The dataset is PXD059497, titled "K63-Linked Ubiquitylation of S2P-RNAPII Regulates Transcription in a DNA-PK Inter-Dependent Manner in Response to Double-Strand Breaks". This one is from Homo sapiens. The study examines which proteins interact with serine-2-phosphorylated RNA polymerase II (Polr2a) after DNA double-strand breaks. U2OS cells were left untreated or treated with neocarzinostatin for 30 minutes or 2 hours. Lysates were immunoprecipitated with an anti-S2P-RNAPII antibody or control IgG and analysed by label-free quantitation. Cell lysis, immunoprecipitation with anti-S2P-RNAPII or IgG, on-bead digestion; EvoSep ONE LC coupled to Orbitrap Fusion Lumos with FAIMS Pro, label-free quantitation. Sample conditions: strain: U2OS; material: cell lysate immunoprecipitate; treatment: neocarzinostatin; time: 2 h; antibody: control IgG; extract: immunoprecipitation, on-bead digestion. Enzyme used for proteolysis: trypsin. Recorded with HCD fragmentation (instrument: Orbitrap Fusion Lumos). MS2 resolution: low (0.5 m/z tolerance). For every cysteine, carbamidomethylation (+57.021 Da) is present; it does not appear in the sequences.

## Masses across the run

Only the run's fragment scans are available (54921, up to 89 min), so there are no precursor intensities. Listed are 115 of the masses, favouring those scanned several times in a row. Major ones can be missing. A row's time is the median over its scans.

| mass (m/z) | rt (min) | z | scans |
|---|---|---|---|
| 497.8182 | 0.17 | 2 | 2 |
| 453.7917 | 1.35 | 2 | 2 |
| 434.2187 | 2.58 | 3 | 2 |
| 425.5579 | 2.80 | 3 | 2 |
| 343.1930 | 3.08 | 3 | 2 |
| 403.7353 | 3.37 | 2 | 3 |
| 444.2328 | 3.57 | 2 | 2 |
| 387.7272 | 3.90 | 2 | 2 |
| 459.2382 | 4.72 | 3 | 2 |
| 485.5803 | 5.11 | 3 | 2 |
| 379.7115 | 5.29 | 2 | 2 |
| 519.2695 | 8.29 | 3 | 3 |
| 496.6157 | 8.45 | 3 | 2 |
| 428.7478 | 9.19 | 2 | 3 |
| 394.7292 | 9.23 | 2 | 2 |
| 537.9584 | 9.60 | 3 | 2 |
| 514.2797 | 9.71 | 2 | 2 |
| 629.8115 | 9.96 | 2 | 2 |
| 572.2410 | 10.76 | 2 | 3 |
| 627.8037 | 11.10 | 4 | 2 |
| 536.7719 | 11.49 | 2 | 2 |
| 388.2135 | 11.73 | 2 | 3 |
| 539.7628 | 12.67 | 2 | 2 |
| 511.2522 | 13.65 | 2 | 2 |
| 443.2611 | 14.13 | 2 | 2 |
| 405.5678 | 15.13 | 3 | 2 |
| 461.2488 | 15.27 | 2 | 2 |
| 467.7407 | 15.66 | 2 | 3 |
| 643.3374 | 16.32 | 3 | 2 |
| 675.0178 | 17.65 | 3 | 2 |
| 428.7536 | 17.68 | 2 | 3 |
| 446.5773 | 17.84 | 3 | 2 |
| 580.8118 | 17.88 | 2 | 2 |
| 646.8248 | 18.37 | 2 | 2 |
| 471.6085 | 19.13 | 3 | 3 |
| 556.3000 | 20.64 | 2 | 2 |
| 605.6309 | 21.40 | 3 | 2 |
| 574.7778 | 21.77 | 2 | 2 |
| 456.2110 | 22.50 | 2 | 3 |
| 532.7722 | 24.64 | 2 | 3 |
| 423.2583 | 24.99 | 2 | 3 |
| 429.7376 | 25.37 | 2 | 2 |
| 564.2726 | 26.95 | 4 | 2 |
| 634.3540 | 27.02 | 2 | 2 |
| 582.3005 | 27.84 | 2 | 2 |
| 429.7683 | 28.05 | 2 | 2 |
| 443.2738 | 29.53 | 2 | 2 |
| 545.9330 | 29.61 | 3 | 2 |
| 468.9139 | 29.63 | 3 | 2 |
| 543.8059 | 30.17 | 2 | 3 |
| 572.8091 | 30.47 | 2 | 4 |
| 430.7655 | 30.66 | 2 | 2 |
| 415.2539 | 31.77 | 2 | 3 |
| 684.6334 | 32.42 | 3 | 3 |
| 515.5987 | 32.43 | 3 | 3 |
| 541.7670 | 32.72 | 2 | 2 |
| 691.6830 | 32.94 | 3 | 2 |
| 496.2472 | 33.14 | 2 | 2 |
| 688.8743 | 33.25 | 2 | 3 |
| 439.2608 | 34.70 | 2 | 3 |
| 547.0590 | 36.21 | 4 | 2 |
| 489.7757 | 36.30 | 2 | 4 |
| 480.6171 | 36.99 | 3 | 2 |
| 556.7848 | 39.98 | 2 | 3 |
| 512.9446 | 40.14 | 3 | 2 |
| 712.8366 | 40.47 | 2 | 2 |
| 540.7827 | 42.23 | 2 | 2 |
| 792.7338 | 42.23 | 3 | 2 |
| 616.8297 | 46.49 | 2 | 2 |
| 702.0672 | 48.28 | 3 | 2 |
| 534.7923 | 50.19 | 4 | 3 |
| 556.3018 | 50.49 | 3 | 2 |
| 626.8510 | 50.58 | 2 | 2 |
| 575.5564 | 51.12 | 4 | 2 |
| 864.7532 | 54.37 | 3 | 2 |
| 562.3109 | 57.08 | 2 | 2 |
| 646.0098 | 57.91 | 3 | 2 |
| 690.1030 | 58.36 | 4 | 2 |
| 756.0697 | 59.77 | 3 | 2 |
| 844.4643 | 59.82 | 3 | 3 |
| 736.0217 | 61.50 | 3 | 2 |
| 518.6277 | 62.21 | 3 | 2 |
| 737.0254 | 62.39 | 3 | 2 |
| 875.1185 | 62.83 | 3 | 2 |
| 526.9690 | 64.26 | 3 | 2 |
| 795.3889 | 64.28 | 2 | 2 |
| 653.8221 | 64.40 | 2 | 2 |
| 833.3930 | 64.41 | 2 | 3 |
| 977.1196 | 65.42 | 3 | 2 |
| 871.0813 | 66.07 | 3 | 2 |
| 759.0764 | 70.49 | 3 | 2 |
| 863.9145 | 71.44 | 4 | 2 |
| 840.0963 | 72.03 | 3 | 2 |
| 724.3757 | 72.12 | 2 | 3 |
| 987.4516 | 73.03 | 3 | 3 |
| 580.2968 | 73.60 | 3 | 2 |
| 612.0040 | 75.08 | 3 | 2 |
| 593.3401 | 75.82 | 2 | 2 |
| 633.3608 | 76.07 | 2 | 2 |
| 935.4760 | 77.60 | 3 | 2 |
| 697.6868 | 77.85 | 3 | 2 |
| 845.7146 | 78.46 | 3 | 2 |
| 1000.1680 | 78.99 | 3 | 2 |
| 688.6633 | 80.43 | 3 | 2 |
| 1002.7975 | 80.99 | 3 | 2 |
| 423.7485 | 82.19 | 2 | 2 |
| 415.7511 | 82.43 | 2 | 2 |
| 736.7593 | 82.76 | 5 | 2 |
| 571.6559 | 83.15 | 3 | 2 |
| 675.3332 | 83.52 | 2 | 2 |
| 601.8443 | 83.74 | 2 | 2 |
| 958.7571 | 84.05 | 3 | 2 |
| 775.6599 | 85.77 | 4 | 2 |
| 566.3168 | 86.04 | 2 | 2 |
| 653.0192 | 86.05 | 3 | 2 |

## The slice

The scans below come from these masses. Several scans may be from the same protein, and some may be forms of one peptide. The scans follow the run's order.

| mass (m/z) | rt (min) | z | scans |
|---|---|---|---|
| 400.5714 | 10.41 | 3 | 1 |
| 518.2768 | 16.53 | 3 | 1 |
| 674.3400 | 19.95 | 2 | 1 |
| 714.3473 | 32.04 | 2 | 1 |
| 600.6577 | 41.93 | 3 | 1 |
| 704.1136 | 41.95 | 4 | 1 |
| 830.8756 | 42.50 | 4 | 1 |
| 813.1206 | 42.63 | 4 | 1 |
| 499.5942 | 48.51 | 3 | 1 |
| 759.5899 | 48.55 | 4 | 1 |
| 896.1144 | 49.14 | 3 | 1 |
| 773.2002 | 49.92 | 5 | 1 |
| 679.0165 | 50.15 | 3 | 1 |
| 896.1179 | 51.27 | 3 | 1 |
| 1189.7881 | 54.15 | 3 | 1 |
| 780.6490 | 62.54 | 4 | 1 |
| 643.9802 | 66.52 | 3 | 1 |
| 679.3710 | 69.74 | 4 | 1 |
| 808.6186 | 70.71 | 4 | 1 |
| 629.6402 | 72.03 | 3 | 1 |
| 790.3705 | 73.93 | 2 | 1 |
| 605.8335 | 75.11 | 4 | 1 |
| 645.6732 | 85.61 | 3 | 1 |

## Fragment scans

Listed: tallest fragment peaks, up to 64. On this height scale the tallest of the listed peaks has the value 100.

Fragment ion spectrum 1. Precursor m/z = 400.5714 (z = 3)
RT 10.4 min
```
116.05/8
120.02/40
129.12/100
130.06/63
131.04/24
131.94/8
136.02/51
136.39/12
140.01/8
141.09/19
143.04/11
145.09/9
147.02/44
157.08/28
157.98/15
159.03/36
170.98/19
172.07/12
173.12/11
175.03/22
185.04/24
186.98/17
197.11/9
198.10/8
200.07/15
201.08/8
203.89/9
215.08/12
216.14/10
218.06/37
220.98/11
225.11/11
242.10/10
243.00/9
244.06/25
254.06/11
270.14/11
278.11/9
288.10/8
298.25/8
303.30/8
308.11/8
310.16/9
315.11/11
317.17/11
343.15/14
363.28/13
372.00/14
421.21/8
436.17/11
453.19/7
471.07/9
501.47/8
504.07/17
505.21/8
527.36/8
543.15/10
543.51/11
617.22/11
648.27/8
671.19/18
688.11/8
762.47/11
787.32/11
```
Assigned peaks:
| m/z | ion |
|---|---|
| 129.12 | y1-H2O |
| 147.02 | y1 |
| 200.07 | b2 |
| 421.21 | b8^2 |
| 527.36 | b10^2 |
Proposed sequence: AQAQSILEVLK
Certainty: 0.85
Source protein: Zinc finger ZZ-type and EF-hand domain-containing protein 1 (ZZEF1, O43149)

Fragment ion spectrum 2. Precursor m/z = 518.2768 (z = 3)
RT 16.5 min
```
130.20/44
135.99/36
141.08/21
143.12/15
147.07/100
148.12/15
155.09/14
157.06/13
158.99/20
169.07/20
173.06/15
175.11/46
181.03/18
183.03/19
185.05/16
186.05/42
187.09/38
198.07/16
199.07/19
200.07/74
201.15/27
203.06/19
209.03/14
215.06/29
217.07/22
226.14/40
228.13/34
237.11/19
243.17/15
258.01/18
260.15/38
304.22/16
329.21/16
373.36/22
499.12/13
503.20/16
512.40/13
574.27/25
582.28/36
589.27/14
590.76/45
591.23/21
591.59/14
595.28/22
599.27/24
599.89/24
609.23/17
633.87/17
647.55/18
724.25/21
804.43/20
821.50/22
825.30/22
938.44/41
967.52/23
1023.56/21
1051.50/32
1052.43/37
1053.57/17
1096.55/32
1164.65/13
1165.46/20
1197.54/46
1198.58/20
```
Assigned peaks:
| m/z | ion |
|---|---|
| 135.99 | imm. Y |
| 147.07 | y1 |
| 215.06 | a2 |
| 243.17 | b2 or y2-NH3 |
| 260.15 | y2 |
| 373.36 | y3 |
| 512.40 | precursor-H2O^3 |
| 590.76 | b9^2 |
| 599.27 | y9^2 |
| 804.43 | y6 |
| 967.52 | y7 |
| 1096.55 | y8 |
| 1197.54 | y9 |
| 1198.58 | y9+i |
Proposed sequence: KNITEYCRDLIK
Certainty: 0.99
Source protein: ATP-dependent DNA helicase Q1 (RECQL, P46063)

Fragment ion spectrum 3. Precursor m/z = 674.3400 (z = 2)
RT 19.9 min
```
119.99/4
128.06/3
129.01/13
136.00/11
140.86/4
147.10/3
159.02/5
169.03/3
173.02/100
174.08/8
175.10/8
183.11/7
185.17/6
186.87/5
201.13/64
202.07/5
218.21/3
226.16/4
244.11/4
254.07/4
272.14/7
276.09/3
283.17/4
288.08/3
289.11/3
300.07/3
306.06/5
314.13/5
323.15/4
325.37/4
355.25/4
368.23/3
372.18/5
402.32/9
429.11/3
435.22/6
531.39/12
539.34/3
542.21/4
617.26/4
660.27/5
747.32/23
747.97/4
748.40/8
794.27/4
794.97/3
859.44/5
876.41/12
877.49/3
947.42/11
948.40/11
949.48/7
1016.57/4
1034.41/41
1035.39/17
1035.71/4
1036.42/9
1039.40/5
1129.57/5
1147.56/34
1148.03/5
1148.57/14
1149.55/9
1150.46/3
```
Assigned peaks:
| m/z | ion |
|---|---|
| 173.02 | a2 |
| 175.10 | y1 |
| 183.11 | b2-H2O |
| 201.13 | b2 |
| 272.14 | y2-NH3 |
| 289.11 | y2 |
| 314.13 | b3 |
| 402.32 | y3 |
| 531.39 | y4 |
| 660.27 | y5 |
| 747.32 | y6 |
| 859.44 | y7-NH3 |
| 876.41 | y7 |
| 877.49 | y7+i |
| 947.42 | y8 |
| 1034.41 | y9 |
| 1035.39 | y9+i |
| 1129.57 | y10-H2O |
| 1147.56 | y10 |
Proposed sequence: TVLSAESEELNR
Certainty: 0.99
Source protein: Mediator of RNA polymerase II transcription subunit 23 (MED23, Q9ULK4)

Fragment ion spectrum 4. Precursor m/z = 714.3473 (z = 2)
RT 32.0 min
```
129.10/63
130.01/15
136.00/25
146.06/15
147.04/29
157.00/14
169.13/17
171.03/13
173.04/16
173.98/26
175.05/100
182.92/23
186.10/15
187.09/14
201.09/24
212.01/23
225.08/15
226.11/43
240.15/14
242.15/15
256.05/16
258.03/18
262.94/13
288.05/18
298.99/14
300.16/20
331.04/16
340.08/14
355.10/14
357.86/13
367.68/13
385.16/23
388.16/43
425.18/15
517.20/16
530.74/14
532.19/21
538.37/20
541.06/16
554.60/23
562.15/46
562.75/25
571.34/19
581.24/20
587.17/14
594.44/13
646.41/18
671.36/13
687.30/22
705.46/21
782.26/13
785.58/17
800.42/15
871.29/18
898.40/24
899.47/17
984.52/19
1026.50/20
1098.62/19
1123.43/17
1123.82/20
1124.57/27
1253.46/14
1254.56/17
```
Assigned peaks:
| m/z | ion |
|---|---|
| 146.06 | a1 |
| 157.00 | y1-H2O |
| 173.98 | b1 |
| 175.05 | y1 |
| 288.05 | b2 |
| 385.16 | b3 |
| 532.19 | y4 |
| 705.46 | precursor-H2O^2 |
| 782.26 | b6 |
| 898.40 | y7-NH3 |
| 899.47 | y7-NH3+i |
| 1026.50 | y8-NH3 |
| 1124.57 | b9 |
| 1253.46 | b10 |
| 1254.56 | y10 |
Proposed sequence: [Acetyl]-MNPQIRNPMER
Certainty: 0.99
Source protein: DNA dC->dU-editing enzyme APOBEC-3B (APOBEC3B, Q9UH17) (or a close relative)

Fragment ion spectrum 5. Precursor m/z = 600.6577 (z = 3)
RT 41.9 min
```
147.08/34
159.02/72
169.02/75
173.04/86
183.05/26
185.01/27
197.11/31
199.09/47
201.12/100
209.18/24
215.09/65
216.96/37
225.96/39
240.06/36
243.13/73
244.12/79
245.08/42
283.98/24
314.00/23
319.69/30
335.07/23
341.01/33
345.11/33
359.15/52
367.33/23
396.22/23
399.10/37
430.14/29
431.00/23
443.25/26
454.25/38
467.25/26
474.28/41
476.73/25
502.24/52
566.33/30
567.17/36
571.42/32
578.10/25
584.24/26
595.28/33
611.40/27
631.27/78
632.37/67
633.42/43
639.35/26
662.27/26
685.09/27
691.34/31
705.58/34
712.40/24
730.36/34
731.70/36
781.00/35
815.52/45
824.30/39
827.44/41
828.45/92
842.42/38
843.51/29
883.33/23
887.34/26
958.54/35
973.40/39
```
Assigned peaks:
| m/z | ion |
|---|---|
| 147.08 | y1 |
| 159.02 | b2 |
| 244.12 | y2 |
| 345.11 | y3 |
| 359.15 | b4 |
| 631.27 | y6 |
| 730.36 | y7 |
| 827.44 | y8 or b16^2 |
| 842.42 | b8 |
| 958.54 | y9 |
| 973.40 | b9 |
Proposed sequence: SAAELEKLMPVSAQTPK
Certainty: 0.99
Source protein: M-phase phosphoprotein 8 (MPHOSPH8, Q99549)

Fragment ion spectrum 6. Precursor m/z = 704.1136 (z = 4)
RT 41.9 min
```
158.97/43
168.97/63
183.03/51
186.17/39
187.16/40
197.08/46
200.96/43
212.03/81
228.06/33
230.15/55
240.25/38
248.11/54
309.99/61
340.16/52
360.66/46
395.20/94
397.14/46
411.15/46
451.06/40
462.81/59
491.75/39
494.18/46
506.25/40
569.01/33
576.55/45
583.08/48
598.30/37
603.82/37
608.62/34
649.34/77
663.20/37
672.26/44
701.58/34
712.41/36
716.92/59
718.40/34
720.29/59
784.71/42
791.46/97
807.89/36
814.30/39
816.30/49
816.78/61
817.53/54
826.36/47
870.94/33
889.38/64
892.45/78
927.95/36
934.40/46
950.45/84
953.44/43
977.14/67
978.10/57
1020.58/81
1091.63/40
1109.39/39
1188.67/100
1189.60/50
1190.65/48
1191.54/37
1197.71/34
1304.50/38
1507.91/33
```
Assigned peaks:
| m/z | ion |
|---|---|
| 186.17 | b2 |
| 248.11 | y2 |
| 395.20 | y3 |
| 494.18 | y4 |
| 672.26 | y19^3 |
| 791.46 | y7 |
| 1020.58 | y10 |
| 1091.63 | y11 |
| 1188.67 | y12 |
| 1189.60 | y12+i |
Proposed sequence: KGTGKEQAPLEMSMHPAASAPLSVFTK
Certainty: 0.99
Source protein: Transcription initiation factor TFIID subunit 2 (TAF2, Q6P1X5)

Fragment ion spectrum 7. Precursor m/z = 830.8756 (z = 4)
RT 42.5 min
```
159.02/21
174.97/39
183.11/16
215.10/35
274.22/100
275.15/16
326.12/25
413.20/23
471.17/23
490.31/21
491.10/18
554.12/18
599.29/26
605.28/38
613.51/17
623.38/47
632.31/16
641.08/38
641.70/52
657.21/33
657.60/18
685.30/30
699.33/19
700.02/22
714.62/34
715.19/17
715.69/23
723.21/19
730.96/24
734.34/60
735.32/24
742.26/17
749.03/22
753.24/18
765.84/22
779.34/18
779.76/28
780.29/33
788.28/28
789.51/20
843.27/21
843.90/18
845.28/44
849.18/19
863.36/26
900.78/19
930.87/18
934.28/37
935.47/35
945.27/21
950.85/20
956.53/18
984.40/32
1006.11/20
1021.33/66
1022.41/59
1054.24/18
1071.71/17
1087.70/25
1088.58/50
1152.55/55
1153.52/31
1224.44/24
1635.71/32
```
Assigned peaks:
| m/z | ion |
|---|---|
| 174.97 | y1 |
| 274.22 | y2 |
| 490.31 | y4 |
| 605.28 | y5 |
| 641.70 | b12^2 |
| 657.21 | b6 |
| 700.02 | b19^3 or y19^3 |
| 734.34 | y6 |
| 735.32 | y6+i |
| 779.34 | b14^2 |
| 788.28 | b7 |
| 843.27 | b15^2 |
| 845.28 | b8 |
| 863.36 | y7 |
| 934.28 | y8 |
| 1006.11 | b18^2 |
| 1021.33 | y9 |
| 1152.55 | y10 |
| 1153.52 | y10+i |
| 1224.44 | b11 |
| 1635.71 | y15 |
Proposed sequence: ERAGQDMGLEHGFEKPLDSAMSAEEDTDVR
Certainty: 0.99
Source protein: M-phase phosphoprotein 8 (MPHOSPH8, Q99549)

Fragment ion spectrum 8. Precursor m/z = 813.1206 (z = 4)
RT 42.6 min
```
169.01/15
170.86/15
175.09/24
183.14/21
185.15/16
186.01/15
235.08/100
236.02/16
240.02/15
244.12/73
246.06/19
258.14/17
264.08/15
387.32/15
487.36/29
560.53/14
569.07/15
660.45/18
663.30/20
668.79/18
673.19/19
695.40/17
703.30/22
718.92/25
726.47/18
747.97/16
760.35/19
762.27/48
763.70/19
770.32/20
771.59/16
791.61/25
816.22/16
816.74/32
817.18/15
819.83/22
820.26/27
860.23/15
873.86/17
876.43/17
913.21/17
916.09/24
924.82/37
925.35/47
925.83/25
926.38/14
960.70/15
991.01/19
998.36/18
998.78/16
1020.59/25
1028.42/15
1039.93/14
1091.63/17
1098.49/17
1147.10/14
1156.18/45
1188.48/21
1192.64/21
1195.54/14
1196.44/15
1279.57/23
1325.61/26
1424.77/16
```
Assigned peaks:
| m/z | ion |
|---|---|
| 175.09 | y1 |
| 240.02 | b3-NH3 |
| 244.12 | y4^2 |
| 487.36 | y4 |
| 673.19 | b7 |
| 703.30 | y6 |
| 762.27 | y14^2 or b22-H2O^3 |
| 816.74 | y22^3 |
| 820.26 | y15^2 |
| 876.43 | y16^2 |
| 925.35 | y17^2 |
| 998.36 | y27^3 |
Proposed sequence: AGQDMGLEHGFEKPLDSAMSAEEDTDVRGR as its M+1 isotope
Certainty: 0.99
Source protein: M-phase phosphoprotein 8 (MPHOSPH8, Q99549)

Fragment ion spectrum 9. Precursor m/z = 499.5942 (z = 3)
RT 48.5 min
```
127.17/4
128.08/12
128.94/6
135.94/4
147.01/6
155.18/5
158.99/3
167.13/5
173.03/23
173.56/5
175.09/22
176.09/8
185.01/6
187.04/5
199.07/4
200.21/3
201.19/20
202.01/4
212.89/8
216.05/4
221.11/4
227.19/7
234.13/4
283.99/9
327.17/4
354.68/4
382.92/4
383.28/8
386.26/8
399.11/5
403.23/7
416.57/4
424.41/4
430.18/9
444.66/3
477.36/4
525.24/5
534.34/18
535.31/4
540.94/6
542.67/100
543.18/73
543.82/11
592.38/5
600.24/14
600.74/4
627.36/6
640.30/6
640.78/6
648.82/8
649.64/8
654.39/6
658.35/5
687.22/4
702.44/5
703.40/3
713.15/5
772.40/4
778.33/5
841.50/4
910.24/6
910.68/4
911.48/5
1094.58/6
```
Assigned peaks:
| m/z | ion |
|---|---|
| 158.99 | imm. W |
| 173.03 | a2 |
| 175.09 | y1 |
| 201.19 | b2 |
| 403.23 | y3 |
| 430.18 | y6^2 |
| 542.67 | y8^2 |
| 600.24 | y9^2 |
| 648.82 | y10^2 |
| 702.44 | y5 |
| 1094.58 | b9 |
Proposed sequence: VTPDPERWLPMR
Certainty: 0.99
Source protein: Signal recognition particle subunit SRP72 (SRP72, O76094)

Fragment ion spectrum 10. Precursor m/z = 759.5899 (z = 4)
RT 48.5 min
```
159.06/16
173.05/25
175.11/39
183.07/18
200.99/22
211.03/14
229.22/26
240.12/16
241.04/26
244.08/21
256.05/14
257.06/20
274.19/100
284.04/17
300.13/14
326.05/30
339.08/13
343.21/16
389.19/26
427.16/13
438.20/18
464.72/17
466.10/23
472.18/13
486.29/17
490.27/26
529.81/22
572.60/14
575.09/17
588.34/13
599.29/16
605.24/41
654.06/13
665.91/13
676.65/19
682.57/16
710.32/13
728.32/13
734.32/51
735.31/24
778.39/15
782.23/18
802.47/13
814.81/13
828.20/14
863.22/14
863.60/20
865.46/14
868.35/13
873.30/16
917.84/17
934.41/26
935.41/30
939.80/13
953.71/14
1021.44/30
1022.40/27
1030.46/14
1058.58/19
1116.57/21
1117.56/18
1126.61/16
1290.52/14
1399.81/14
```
Relative to scan 7, the neutral mass is about 285.14 Da lighter. Shared peaks include that scan's y1, y2, y4, y5, y6, y8 and y9. Moved by the same mass, divided by the ion's charge: scan 7's b18^2 to 863.60 (b16^2 here).
Assigned peaks:
| m/z | ion |
|---|---|
| 175.11 | y1 |
| 229.22 | a3 |
| 240.12 | b3-NH3 |
| 257.06 | b3 |
| 274.19 | y2 |
| 389.19 | y3 |
| 490.27 | y4 |
| 605.24 | y5 |
| 734.32 | y6 |
| 735.31 | y6+i |
| 802.47 | b8 |
| 863.60 | b16^2 |
| 934.41 | y8 |
| 1021.44 | y9 |
Proposed sequence: AGQDMGLEHGFEKPLDSAMSAEEDTDVR
Certainty: 0.99
Source protein: M-phase phosphoprotein 8 (MPHOSPH8, Q99549)

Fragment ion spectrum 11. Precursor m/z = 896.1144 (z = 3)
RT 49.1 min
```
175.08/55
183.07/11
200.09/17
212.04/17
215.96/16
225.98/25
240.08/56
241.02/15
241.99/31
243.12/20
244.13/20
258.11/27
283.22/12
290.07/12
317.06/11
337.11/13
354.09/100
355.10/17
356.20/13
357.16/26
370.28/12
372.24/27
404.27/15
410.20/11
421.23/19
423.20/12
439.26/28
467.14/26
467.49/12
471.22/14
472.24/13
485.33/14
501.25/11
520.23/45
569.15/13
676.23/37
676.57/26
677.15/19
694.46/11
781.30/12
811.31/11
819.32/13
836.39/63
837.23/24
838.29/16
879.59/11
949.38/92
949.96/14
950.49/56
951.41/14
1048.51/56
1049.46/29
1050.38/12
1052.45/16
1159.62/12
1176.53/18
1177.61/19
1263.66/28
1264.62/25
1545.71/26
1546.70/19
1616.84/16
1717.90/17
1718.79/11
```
Assigned peaks:
| m/z | ion |
|---|---|
| 175.08 | y1 |
| 240.08 | b2-H2O |
| 258.11 | b2 |
| 290.07 | y2 |
| 354.09 | b3-H2O |
| 372.24 | b3 |
| 421.23 | y3 |
| 467.14 | b4-H2O |
| 485.33 | b8^2 or b4 |
| 520.23 | y4 |
| 676.23 | y6 |
| 819.32 | y7-NH3 |
| 836.39 | y7 |
| 837.23 | y7+i |
| 949.38 | y8 |
| 1048.51 | y9 |
| 1049.46 | y9+i |
| 1052.45 | b9-H2O |
| 1159.62 | y10-NH3 |
| 1176.53 | y10 |
| 1263.66 | y11 |
| 1264.62 | y11+i |
| 1545.71 | y14 |
| 1546.70 | y14+i |
| 1616.84 | y15 |
| 1717.90 | y16 |
| 1718.79 | y16+i |
Proposed sequence: EQNLQDIKTAGPQSQVLCGVVMDR
Certainty: 0.99
Source protein: Alpha-adducin (ADD1, P35611)

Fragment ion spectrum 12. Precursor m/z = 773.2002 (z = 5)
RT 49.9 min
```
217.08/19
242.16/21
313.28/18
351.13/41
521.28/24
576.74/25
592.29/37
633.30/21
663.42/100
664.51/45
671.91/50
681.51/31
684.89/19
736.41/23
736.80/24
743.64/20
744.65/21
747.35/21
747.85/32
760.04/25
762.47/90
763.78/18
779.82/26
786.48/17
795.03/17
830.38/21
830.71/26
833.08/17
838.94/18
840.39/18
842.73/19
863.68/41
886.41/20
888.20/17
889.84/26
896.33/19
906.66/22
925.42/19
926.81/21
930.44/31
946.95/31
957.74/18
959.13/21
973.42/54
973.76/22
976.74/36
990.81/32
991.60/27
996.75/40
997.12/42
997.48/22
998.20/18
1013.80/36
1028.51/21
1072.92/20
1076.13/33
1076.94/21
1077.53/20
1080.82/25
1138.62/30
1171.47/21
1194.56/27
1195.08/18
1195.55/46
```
Assigned peaks:
| m/z | ion |
|---|---|
| 351.13 | y3 |
| 521.28 | y5 |
| 592.29 | y6 |
| 663.42 | y7 |
| 664.51 | y7+i |
| 762.47 | y8 |
| 779.82 | b14^2 |
| 795.03 | y16^2 |
| 996.75 | b27^3 |
| 1013.80 | b18^2 |
| 1171.47 | b33^3 |
| 1194.56 | b21^2 |
Proposed sequence: ISKEERESESGGLRPNKQTFNPTDTNALVAAVAFGK
Certainty: 0.99
Source protein: Mediator of RNA polymerase II transcription subunit 8 (MED8, Q96G25)

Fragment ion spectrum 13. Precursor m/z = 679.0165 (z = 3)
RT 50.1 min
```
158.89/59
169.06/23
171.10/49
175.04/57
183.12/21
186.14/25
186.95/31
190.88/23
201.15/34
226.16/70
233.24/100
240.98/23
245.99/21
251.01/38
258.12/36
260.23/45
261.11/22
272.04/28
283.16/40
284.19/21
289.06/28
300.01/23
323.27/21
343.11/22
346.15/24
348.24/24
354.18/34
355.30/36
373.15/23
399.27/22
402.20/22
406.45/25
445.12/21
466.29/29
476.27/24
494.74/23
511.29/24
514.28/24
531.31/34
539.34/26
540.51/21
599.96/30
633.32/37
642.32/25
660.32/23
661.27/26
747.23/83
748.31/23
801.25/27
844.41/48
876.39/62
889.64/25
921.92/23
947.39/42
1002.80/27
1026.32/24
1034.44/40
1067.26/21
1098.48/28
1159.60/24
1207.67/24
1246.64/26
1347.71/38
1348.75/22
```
Compared with scan 3, the neutral mass is about 687.36 Da heavier. Recurring here: that scan's y2, y3, y4, y5, y6, y7, y8 and y9.
Assigned peaks:
| m/z | ion |
|---|---|
| 175.04 | y1 |
| 233.24 | a2 |
| 272.04 | y2-NH3 |
| 289.06 | y2 |
| 348.24 | b3 |
| 402.20 | y3 |
| 445.12 | b4-H2O or b8^2 |
| 514.28 | y4-NH3 |
| 531.31 | y4 |
| 642.32 | y5-H2O |
| 660.32 | y5 |
| 747.23 | y6 |
| 748.31 | y6+i |
| 844.41 | y15^2 |
| 876.39 | y7 |
| 921.92 | b17-H2O^2 |
| 947.39 | y8 |
| 1034.44 | y9 |
| 1159.60 | b11 |
| 1246.64 | y11 |
| 1347.71 | y12 |
| 1348.75 | y12+i |
Proposed sequence: FLSDPKTVLSAESEELNR
Certainty: 0.99
Source protein: Mediator of RNA polymerase II transcription subunit 23 (MED23, Q9ULK4)

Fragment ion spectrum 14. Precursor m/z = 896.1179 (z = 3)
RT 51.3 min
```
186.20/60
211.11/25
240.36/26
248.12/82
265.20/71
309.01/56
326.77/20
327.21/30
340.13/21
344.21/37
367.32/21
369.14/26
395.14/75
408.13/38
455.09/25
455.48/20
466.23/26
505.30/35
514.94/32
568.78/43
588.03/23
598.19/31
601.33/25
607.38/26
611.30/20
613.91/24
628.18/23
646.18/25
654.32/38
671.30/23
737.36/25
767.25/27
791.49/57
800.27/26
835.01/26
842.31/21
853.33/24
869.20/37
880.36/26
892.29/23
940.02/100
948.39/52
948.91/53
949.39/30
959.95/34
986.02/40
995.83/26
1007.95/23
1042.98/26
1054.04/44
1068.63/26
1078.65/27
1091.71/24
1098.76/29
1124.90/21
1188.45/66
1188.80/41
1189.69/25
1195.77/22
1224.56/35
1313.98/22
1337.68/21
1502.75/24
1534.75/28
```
Assigned peaks:
| m/z | ion |
|---|---|
| 248.12 | y2 |
| 327.21 | b4-NH3 |
| 344.21 | b4 |
| 395.14 | y3 |
| 455.09 | b5-H2O |
| 601.33 | b6 |
| 654.32 | b7-H2O or y13-H2O^2 |
| 791.49 | y7 |
| 869.20 | b17^2 |
| 948.39 | b19^2 |
| 1007.95 | y19^2 |
| 1042.98 | y20^2 |
| 1091.71 | y11 |
| 1188.45 | y12 |
Proposed sequence: GTGKEQAPLEMSMHPAASAPLSVFTK as its M+1 isotope
Certainty: 0.90
Source protein: Transcription initiation factor TFIID subunit 2 (TAF2, Q6P1X5)

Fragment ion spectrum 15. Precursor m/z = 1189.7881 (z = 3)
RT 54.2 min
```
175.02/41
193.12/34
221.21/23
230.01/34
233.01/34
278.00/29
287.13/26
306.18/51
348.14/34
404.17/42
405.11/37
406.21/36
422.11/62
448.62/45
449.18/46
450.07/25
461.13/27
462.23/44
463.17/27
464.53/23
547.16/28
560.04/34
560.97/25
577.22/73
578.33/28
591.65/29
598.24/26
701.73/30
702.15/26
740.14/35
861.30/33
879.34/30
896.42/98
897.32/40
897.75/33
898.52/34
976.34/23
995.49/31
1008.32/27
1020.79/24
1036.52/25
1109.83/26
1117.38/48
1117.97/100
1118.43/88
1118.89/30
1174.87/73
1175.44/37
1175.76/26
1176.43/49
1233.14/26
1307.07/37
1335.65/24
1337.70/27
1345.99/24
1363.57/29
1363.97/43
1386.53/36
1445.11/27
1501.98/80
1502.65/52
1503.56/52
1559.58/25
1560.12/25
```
Assigned peaks:
| m/z | ion |
|---|---|
| 175.02 | y1 |
| 230.01 | b3 |
| 287.13 | b4 |
| 306.18 | y2 |
| 462.23 | y3 |
| 547.16 | b6-H2O |
| 577.22 | y4 |
| 578.33 | y4+i |
| 591.65 | y10^2 |
| 701.73 | y12^2 |
| 896.42 | y7 |
| 897.32 | y7+i |
| 1008.32 | y17^2 |
| 1036.52 | y18^2 |
| 1117.97 | y19^2 |
| 1175.44 | y20^2 |
| 1233.14 | y21^2 |
| 1363.97 | y24^2 |
| 1445.11 | y25^2 |
| 1501.98 | y27^2 |
| 1559.58 | y28^2 |
Proposed sequence: GGDGYDGGYGGFDDYGGYNN[Deamidated]YGYGNDGFDDRMR
Certainty: 0.40
Also possible: GGDGYDGGYGGFDDYGGYN[Deamidated]NYGYGNDGFDDRMR (prob. 0.40); GGDGYDGGYGGFDDYGGYNNYGYGN[Deamidated]DGFDDRMR (prob. 0.10)
The site of the modification is ambiguous.
Source protein: Heterogeneous nuclear ribonucleoprotein H3 (HNRNPH3, P31942)

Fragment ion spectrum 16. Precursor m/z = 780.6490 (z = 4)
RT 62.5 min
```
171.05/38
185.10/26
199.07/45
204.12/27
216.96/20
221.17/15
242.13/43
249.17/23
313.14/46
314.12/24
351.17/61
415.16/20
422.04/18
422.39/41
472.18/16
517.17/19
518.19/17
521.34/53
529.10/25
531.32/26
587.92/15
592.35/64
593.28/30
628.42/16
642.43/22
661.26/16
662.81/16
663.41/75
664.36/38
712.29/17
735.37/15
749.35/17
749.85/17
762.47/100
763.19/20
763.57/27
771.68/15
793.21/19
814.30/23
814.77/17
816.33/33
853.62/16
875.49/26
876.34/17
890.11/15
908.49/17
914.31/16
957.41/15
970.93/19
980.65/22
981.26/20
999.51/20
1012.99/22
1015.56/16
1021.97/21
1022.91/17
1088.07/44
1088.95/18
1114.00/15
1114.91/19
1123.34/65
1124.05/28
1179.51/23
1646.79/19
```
Compared with scan 12, this peptide measures about 742.40 Da lighter. Shared peaks include that scan's y3, y5, y6, y7 and y8. Moved by the same mass, divided by the ion's charge: scan 12's b18^2 to 642.43 (b12^2 here), b27^3 to 749.35 (b21^3 here).
Assigned peaks:
| m/z | ion |
|---|---|
| 199.07 | b2-H2O |
| 204.12 | y2 |
| 351.17 | y3 |
| 415.16 | b4-H2O |
| 422.39 | y4 |
| 472.18 | b5-H2O |
| 521.34 | y5 |
| 529.10 | b6-H2O |
| 592.35 | y6 |
| 593.28 | y6+i |
| 642.43 | b12^2 |
| 663.41 | y7 |
| 664.36 | y7+i |
| 749.35 | b21^3 |
| 762.47 | y8 |
| 816.33 | b8 |
| 875.49 | y9 |
| 876.34 | y9+i |
| 970.93 | b18-H2O^2 |
| 999.51 | a10 |
| 1021.97 | b19-NH3^2 or b19-H2O^2 |
| 1114.00 | b21-H2O^2 |
| 1123.34 | b21^2 |
| 1179.51 | b22^2 |
Proposed sequence: ESESGGLRPNKQTFNPTDTNALVAAVAFGK
Certainty: 0.90
Source protein: Mediator of RNA polymerase II transcription subunit 8 (MED8, Q96G25)

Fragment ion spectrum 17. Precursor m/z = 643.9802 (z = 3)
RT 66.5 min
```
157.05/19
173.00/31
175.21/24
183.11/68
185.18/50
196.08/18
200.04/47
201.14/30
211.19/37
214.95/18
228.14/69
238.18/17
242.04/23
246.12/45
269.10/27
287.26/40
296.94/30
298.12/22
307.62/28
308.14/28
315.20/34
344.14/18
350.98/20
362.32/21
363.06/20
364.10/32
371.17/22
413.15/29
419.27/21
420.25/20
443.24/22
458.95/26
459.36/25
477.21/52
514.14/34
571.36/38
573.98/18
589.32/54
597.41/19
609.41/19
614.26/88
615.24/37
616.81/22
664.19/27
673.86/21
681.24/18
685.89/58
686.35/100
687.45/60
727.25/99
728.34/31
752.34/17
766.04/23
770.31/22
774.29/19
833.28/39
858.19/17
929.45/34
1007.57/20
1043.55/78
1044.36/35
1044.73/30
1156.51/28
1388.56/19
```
Assigned peaks:
| m/z | ion |
|---|---|
| 157.05 | y1-H2O |
| 175.21 | y1 |
| 246.12 | b3 |
| 307.62 | y5^2 or b7^2 |
| 477.21 | y4 |
| 614.26 | y5 or b7 |
| 727.25 | y6 or b14^2 |
| 774.29 | b8 |
| 929.45 | y8 |
| 1043.55 | y9 |
| 1044.36 | y9+i |
| 1156.51 | y10 |
Proposed sequence: SGTSPLACLNAMLHTNSR
Certainty: 0.99
Source protein: Putative Polycomb group protein ASXL2 (ASXL2, Q76L83)

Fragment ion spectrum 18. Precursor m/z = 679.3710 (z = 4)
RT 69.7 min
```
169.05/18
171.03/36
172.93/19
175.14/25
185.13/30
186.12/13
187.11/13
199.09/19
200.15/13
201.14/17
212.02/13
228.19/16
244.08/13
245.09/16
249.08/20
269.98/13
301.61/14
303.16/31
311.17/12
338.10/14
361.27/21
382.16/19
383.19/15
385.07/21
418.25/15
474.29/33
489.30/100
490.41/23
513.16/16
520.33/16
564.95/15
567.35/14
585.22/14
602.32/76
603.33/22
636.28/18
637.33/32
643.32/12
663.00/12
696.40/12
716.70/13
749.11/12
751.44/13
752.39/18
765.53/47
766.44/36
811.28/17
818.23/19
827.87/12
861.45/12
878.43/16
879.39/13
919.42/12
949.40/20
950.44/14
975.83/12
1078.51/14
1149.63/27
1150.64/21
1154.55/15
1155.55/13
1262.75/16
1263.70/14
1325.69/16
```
Assigned peaks:
| m/z | ion |
|---|---|
| 171.03 | b2 |
| 245.09 | y4^2 |
| 301.61 | y5^2 |
| 303.16 | y2 |
| 382.16 | b4-H2O |
| 418.25 | y3 |
| 489.30 | y4 |
| 490.41 | y4+i |
| 602.32 | y5 |
| 603.33 | y5+i |
| 636.28 | b6 |
| 663.00 | b12^2 |
| 696.40 | y12^2 |
| 765.53 | y6 |
| 861.45 | y7-NH3 |
| 878.43 | y7 |
| 919.42 | b17^2 |
| 949.40 | y8 |
| 950.44 | y8+i |
| 975.83 | b18^2 |
| 1078.51 | y9 |
| 1149.63 | y10 |
| 1150.64 | y10+i |
| 1262.75 | y11 |
| 1263.70 | y11+i |
Proposed sequence: GLQTVHINENFAKLAEALYIADRK
Certainty: 0.99
Source protein: SNW domain-containing protein 1 (SNW1, Q13573)

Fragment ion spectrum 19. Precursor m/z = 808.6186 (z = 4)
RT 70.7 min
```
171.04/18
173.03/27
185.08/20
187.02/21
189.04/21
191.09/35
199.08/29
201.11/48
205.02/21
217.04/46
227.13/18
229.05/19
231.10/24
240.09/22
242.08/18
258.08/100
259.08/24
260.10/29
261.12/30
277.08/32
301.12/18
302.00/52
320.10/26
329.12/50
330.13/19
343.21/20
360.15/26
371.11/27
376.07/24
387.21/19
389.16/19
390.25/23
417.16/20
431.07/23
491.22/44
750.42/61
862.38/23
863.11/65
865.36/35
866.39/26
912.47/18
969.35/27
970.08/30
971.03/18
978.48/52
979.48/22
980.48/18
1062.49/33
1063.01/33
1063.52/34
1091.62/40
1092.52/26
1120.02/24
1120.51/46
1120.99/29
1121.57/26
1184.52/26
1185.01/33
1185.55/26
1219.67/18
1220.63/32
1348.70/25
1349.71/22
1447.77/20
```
Assigned peaks:
| m/z | ion |
|---|---|
| 240.09 | b3-H2O |
| 258.08 | b3 |
| 261.12 | y3 |
| 301.12 | a4 |
| 329.12 | b4 |
| 390.25 | y4 |
| 491.22 | y5 |
| 750.42 | y7 |
| 862.38 | y15^2 or y23^3 |
| 865.36 | y8 |
| 912.47 | y16^2 |
| 969.35 | y17^2 |
| 978.48 | y9 |
| 979.48 | y9+i |
| 1063.01 | y19^2 |
| 1091.62 | y10 |
| 1092.52 | y10+i |
| 1120.51 | y20^2 |
| 1185.01 | y21^2 |
| 1219.67 | y11 |
| 1348.70 | y12 |
| 1349.71 | y12+i |
| 1447.77 | y13 |
Proposed sequence: GAEAFGDSEEDGEDVFEVEKILDMKTEGGK
Certainty: 0.99
Source protein: M-phase phosphoprotein 8 (MPHOSPH8, Q99549)

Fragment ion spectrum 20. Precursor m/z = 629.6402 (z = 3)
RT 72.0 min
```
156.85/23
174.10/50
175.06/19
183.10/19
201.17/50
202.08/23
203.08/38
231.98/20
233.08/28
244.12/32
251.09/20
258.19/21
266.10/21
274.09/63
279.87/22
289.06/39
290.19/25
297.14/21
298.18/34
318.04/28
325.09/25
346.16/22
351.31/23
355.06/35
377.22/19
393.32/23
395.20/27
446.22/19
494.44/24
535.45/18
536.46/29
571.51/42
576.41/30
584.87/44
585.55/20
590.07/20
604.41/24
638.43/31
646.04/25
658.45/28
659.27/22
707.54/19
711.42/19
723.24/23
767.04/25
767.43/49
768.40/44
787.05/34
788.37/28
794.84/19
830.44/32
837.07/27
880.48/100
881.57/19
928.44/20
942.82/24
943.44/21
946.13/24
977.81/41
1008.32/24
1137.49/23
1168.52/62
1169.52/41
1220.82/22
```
Assigned peaks:
| m/z | ion |
|---|---|
| 174.10 | a2 |
| 231.98 | y2 |
| 297.14 | b3-H2O |
| 298.18 | b3-NH3 |
| 377.22 | y3-H2O |
| 395.20 | y3 |
| 584.87 | y9^2 |
| 638.43 | y5 |
| 767.43 | y6 |
| 787.05 | y13^2 |
| 880.48 | y7 |
| 881.57 | y7+i |
| 1168.52 | y9 |
| 1169.52 | y9+i |
Proposed sequence: NSLGSFICKLENEYGR
Certainty: 0.99
Source protein: Mediator of RNA polymerase II transcription subunit 8 (MED8, Q96G25)

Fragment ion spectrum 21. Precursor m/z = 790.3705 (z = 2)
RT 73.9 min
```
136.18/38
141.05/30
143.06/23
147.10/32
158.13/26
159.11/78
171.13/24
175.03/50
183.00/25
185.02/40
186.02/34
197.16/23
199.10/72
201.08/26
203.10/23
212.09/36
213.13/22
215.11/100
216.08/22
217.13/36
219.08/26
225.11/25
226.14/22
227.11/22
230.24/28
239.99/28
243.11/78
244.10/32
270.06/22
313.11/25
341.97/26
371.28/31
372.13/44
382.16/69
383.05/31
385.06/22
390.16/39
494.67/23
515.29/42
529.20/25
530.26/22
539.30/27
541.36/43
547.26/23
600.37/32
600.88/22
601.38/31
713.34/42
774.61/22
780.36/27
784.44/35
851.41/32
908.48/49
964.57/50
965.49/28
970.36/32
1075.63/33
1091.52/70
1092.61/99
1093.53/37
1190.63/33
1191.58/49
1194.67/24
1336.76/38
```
Assigned peaks: -
Proposed sequence: no confident match

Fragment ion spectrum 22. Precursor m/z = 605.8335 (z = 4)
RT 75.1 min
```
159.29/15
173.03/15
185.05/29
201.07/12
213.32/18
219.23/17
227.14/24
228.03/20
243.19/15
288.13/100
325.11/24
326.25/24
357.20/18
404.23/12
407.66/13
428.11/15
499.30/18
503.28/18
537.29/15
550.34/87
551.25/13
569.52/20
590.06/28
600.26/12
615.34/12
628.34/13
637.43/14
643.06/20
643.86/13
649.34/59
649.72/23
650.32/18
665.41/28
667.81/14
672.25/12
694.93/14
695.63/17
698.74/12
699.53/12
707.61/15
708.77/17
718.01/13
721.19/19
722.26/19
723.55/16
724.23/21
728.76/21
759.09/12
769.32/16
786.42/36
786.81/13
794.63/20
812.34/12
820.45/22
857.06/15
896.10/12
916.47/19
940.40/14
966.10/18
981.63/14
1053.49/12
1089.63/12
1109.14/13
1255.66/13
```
Assigned peaks:
| m/z | ion |
|---|---|
| 243.19 | b4^2 |
| 288.13 | y2 |
| 357.20 | b3 |
| 550.34 | y4 |
| 551.25 | y4+i |
| 590.06 | y10^2 |
| 649.34 | y5 |
| 786.42 | b14^2 |
| 820.45 | b15-H2O^2 |
| 1089.63 | y19^2 |
Proposed sequence: LKDKSKPDLESSLESLVFDLR as its M+1 isotope
Certainty: 0.99
Source protein: M-phase phosphoprotein 8 (MPHOSPH8, Q99549)

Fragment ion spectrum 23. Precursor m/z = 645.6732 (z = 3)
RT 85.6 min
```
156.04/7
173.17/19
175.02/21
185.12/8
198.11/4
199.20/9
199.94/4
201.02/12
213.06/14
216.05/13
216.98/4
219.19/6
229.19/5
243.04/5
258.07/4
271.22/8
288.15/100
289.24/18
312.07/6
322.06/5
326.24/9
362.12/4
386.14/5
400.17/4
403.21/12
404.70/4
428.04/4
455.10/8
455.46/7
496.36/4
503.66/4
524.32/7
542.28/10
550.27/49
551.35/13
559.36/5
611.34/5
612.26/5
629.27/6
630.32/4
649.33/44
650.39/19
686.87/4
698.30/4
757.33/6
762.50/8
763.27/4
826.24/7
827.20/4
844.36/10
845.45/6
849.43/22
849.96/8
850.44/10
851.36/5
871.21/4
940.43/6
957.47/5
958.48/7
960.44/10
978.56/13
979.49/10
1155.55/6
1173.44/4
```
Assigned peaks:
| m/z | ion |
|---|---|
| 175.02 | y1 |
| 198.11 | b2-H2O |
| 216.05 | b2 |
| 271.22 | b5^2 or y2-NH3 |
| 288.15 | y2 |
| 386.14 | y3-NH3 |
| 400.17 | a4 |
| 403.21 | y3 |
| 428.04 | b4 |
| 524.32 | b5-NH3 |
| 550.27 | y4 |
| 551.35 | y4+i |
| 649.33 | y5 |
| 650.39 | y5+i |
| 757.33 | b7 |
| 762.50 | y6 |
| 844.36 | b8 |
| 845.45 | b8+i |
| 849.43 | y7 |
| 940.43 | b9-NH3 |
| 957.47 | b9 |
| 960.44 | y8-H2O |
| 978.56 | y8 |
| 979.49 | y8+i |
| 1155.55 | b11-H2O |
| 1173.44 | b11 |
Proposed sequence: SKPDLESSLESLVFDLR
Certainty: 0.99
Source protein: M-phase phosphoprotein 8 (MPHOSPH8, Q99549)

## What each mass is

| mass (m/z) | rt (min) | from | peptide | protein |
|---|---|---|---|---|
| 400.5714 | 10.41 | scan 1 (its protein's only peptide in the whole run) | AQAQSILEVLK | ZZEF1 (rests on one peptide) |
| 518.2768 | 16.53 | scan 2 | KNITEYCRDLIK | RECQL |
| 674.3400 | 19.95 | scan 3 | TVLSAESEELNR | MED23 |
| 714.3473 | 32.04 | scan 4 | [Acetyl]-MNPQIRNPMER | APOBEC3B (or a close relative) |
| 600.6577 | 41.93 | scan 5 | SAAELEKLMPVSAQTPK | MPHOSPH8 |
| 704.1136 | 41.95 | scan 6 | KGTGKEQAPLEMSMHPAASAPLSVFTK | TAF2 |
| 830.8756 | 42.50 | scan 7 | ERAGQDMGLEHGFEKPLDSAMSAEEDTDVR | MPHOSPH8 |
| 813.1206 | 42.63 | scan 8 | AGQDMGLEHGFEKPLDSAMSAEEDTDVRGR as its M+1 isotope | MPHOSPH8 |
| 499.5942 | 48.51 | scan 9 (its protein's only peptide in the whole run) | VTPDPERWLPMR | SRP72 (rests on one peptide) |
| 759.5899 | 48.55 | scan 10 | AGQDMGLEHGFEKPLDSAMSAEEDTDVR | MPHOSPH8 |
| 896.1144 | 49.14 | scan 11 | EQNLQDIKTAGPQSQVLCGVVMDR | ADD1 |
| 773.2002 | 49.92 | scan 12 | ISKEERESESGGLRPNKQTFNPTDTNALVAAVAFGK | MED8 |
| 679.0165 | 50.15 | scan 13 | FLSDPKTVLSAESEELNR | MED23 |
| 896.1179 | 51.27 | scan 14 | GTGKEQAPLEMSMHPAASAPLSVFTK as its M+1 isotope | TAF2 |
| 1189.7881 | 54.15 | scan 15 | GGDGYDGGYGGFDDYGGYNN[Deamidated]YGYGNDGFDDRMR (site uncertain) | HNRNPH3 |
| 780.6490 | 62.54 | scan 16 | ESESGGLRPNKQTFNPTDTNALVAAVAFGK | MED8 |
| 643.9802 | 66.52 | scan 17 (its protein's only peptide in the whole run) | SGTSPLACLNAMLHTNSR | ASXL2 (rests on one peptide) |
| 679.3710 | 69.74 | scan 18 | GLQTVHINENFAKLAEALYIADRK | SNW1 |
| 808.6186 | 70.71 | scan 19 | GAEAFGDSEEDGEDVFEVEKILDMKTEGGK | MPHOSPH8 |
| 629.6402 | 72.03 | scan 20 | NSLGSFICKLENEYGR | MED8 |
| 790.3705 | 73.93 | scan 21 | unknown | - |
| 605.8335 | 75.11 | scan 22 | LKDKSKPDLESSLESLVFDLR as its M+1 isotope | MPHOSPH8 |
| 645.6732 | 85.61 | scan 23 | SKPDLESSLESLVFDLR | MPHOSPH8 |

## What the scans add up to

- Scans 3 and 13: 2 peptides of Mediator of RNA polymerase II transcription subunit 23 (MED23, Q9ULK4). These scans cover residues 668-685 of its 1368 residues.
- Scans 5, 7, 8, 10, 19, 22 and 23: 7 peptides of M-phase phosphoprotein 8 (MPHOSPH8, Q99549). These scans cover residues 44-73, 178-198, 298-329 and 371-387 of its 860 residues.
- Scans 6 and 14: 2 peptides of Transcription initiation factor TFIID subunit 2 (TAF2, Q6P1X5). These scans cover residues 1110-1136 of its 1199 residues.
- Scans 12, 16 and 20: 3 peptides of Mediator of RNA polymerase II transcription subunit 8 (MED8, Q96G25). These scans cover residues 24-39 and 154-189 of its 268 residues.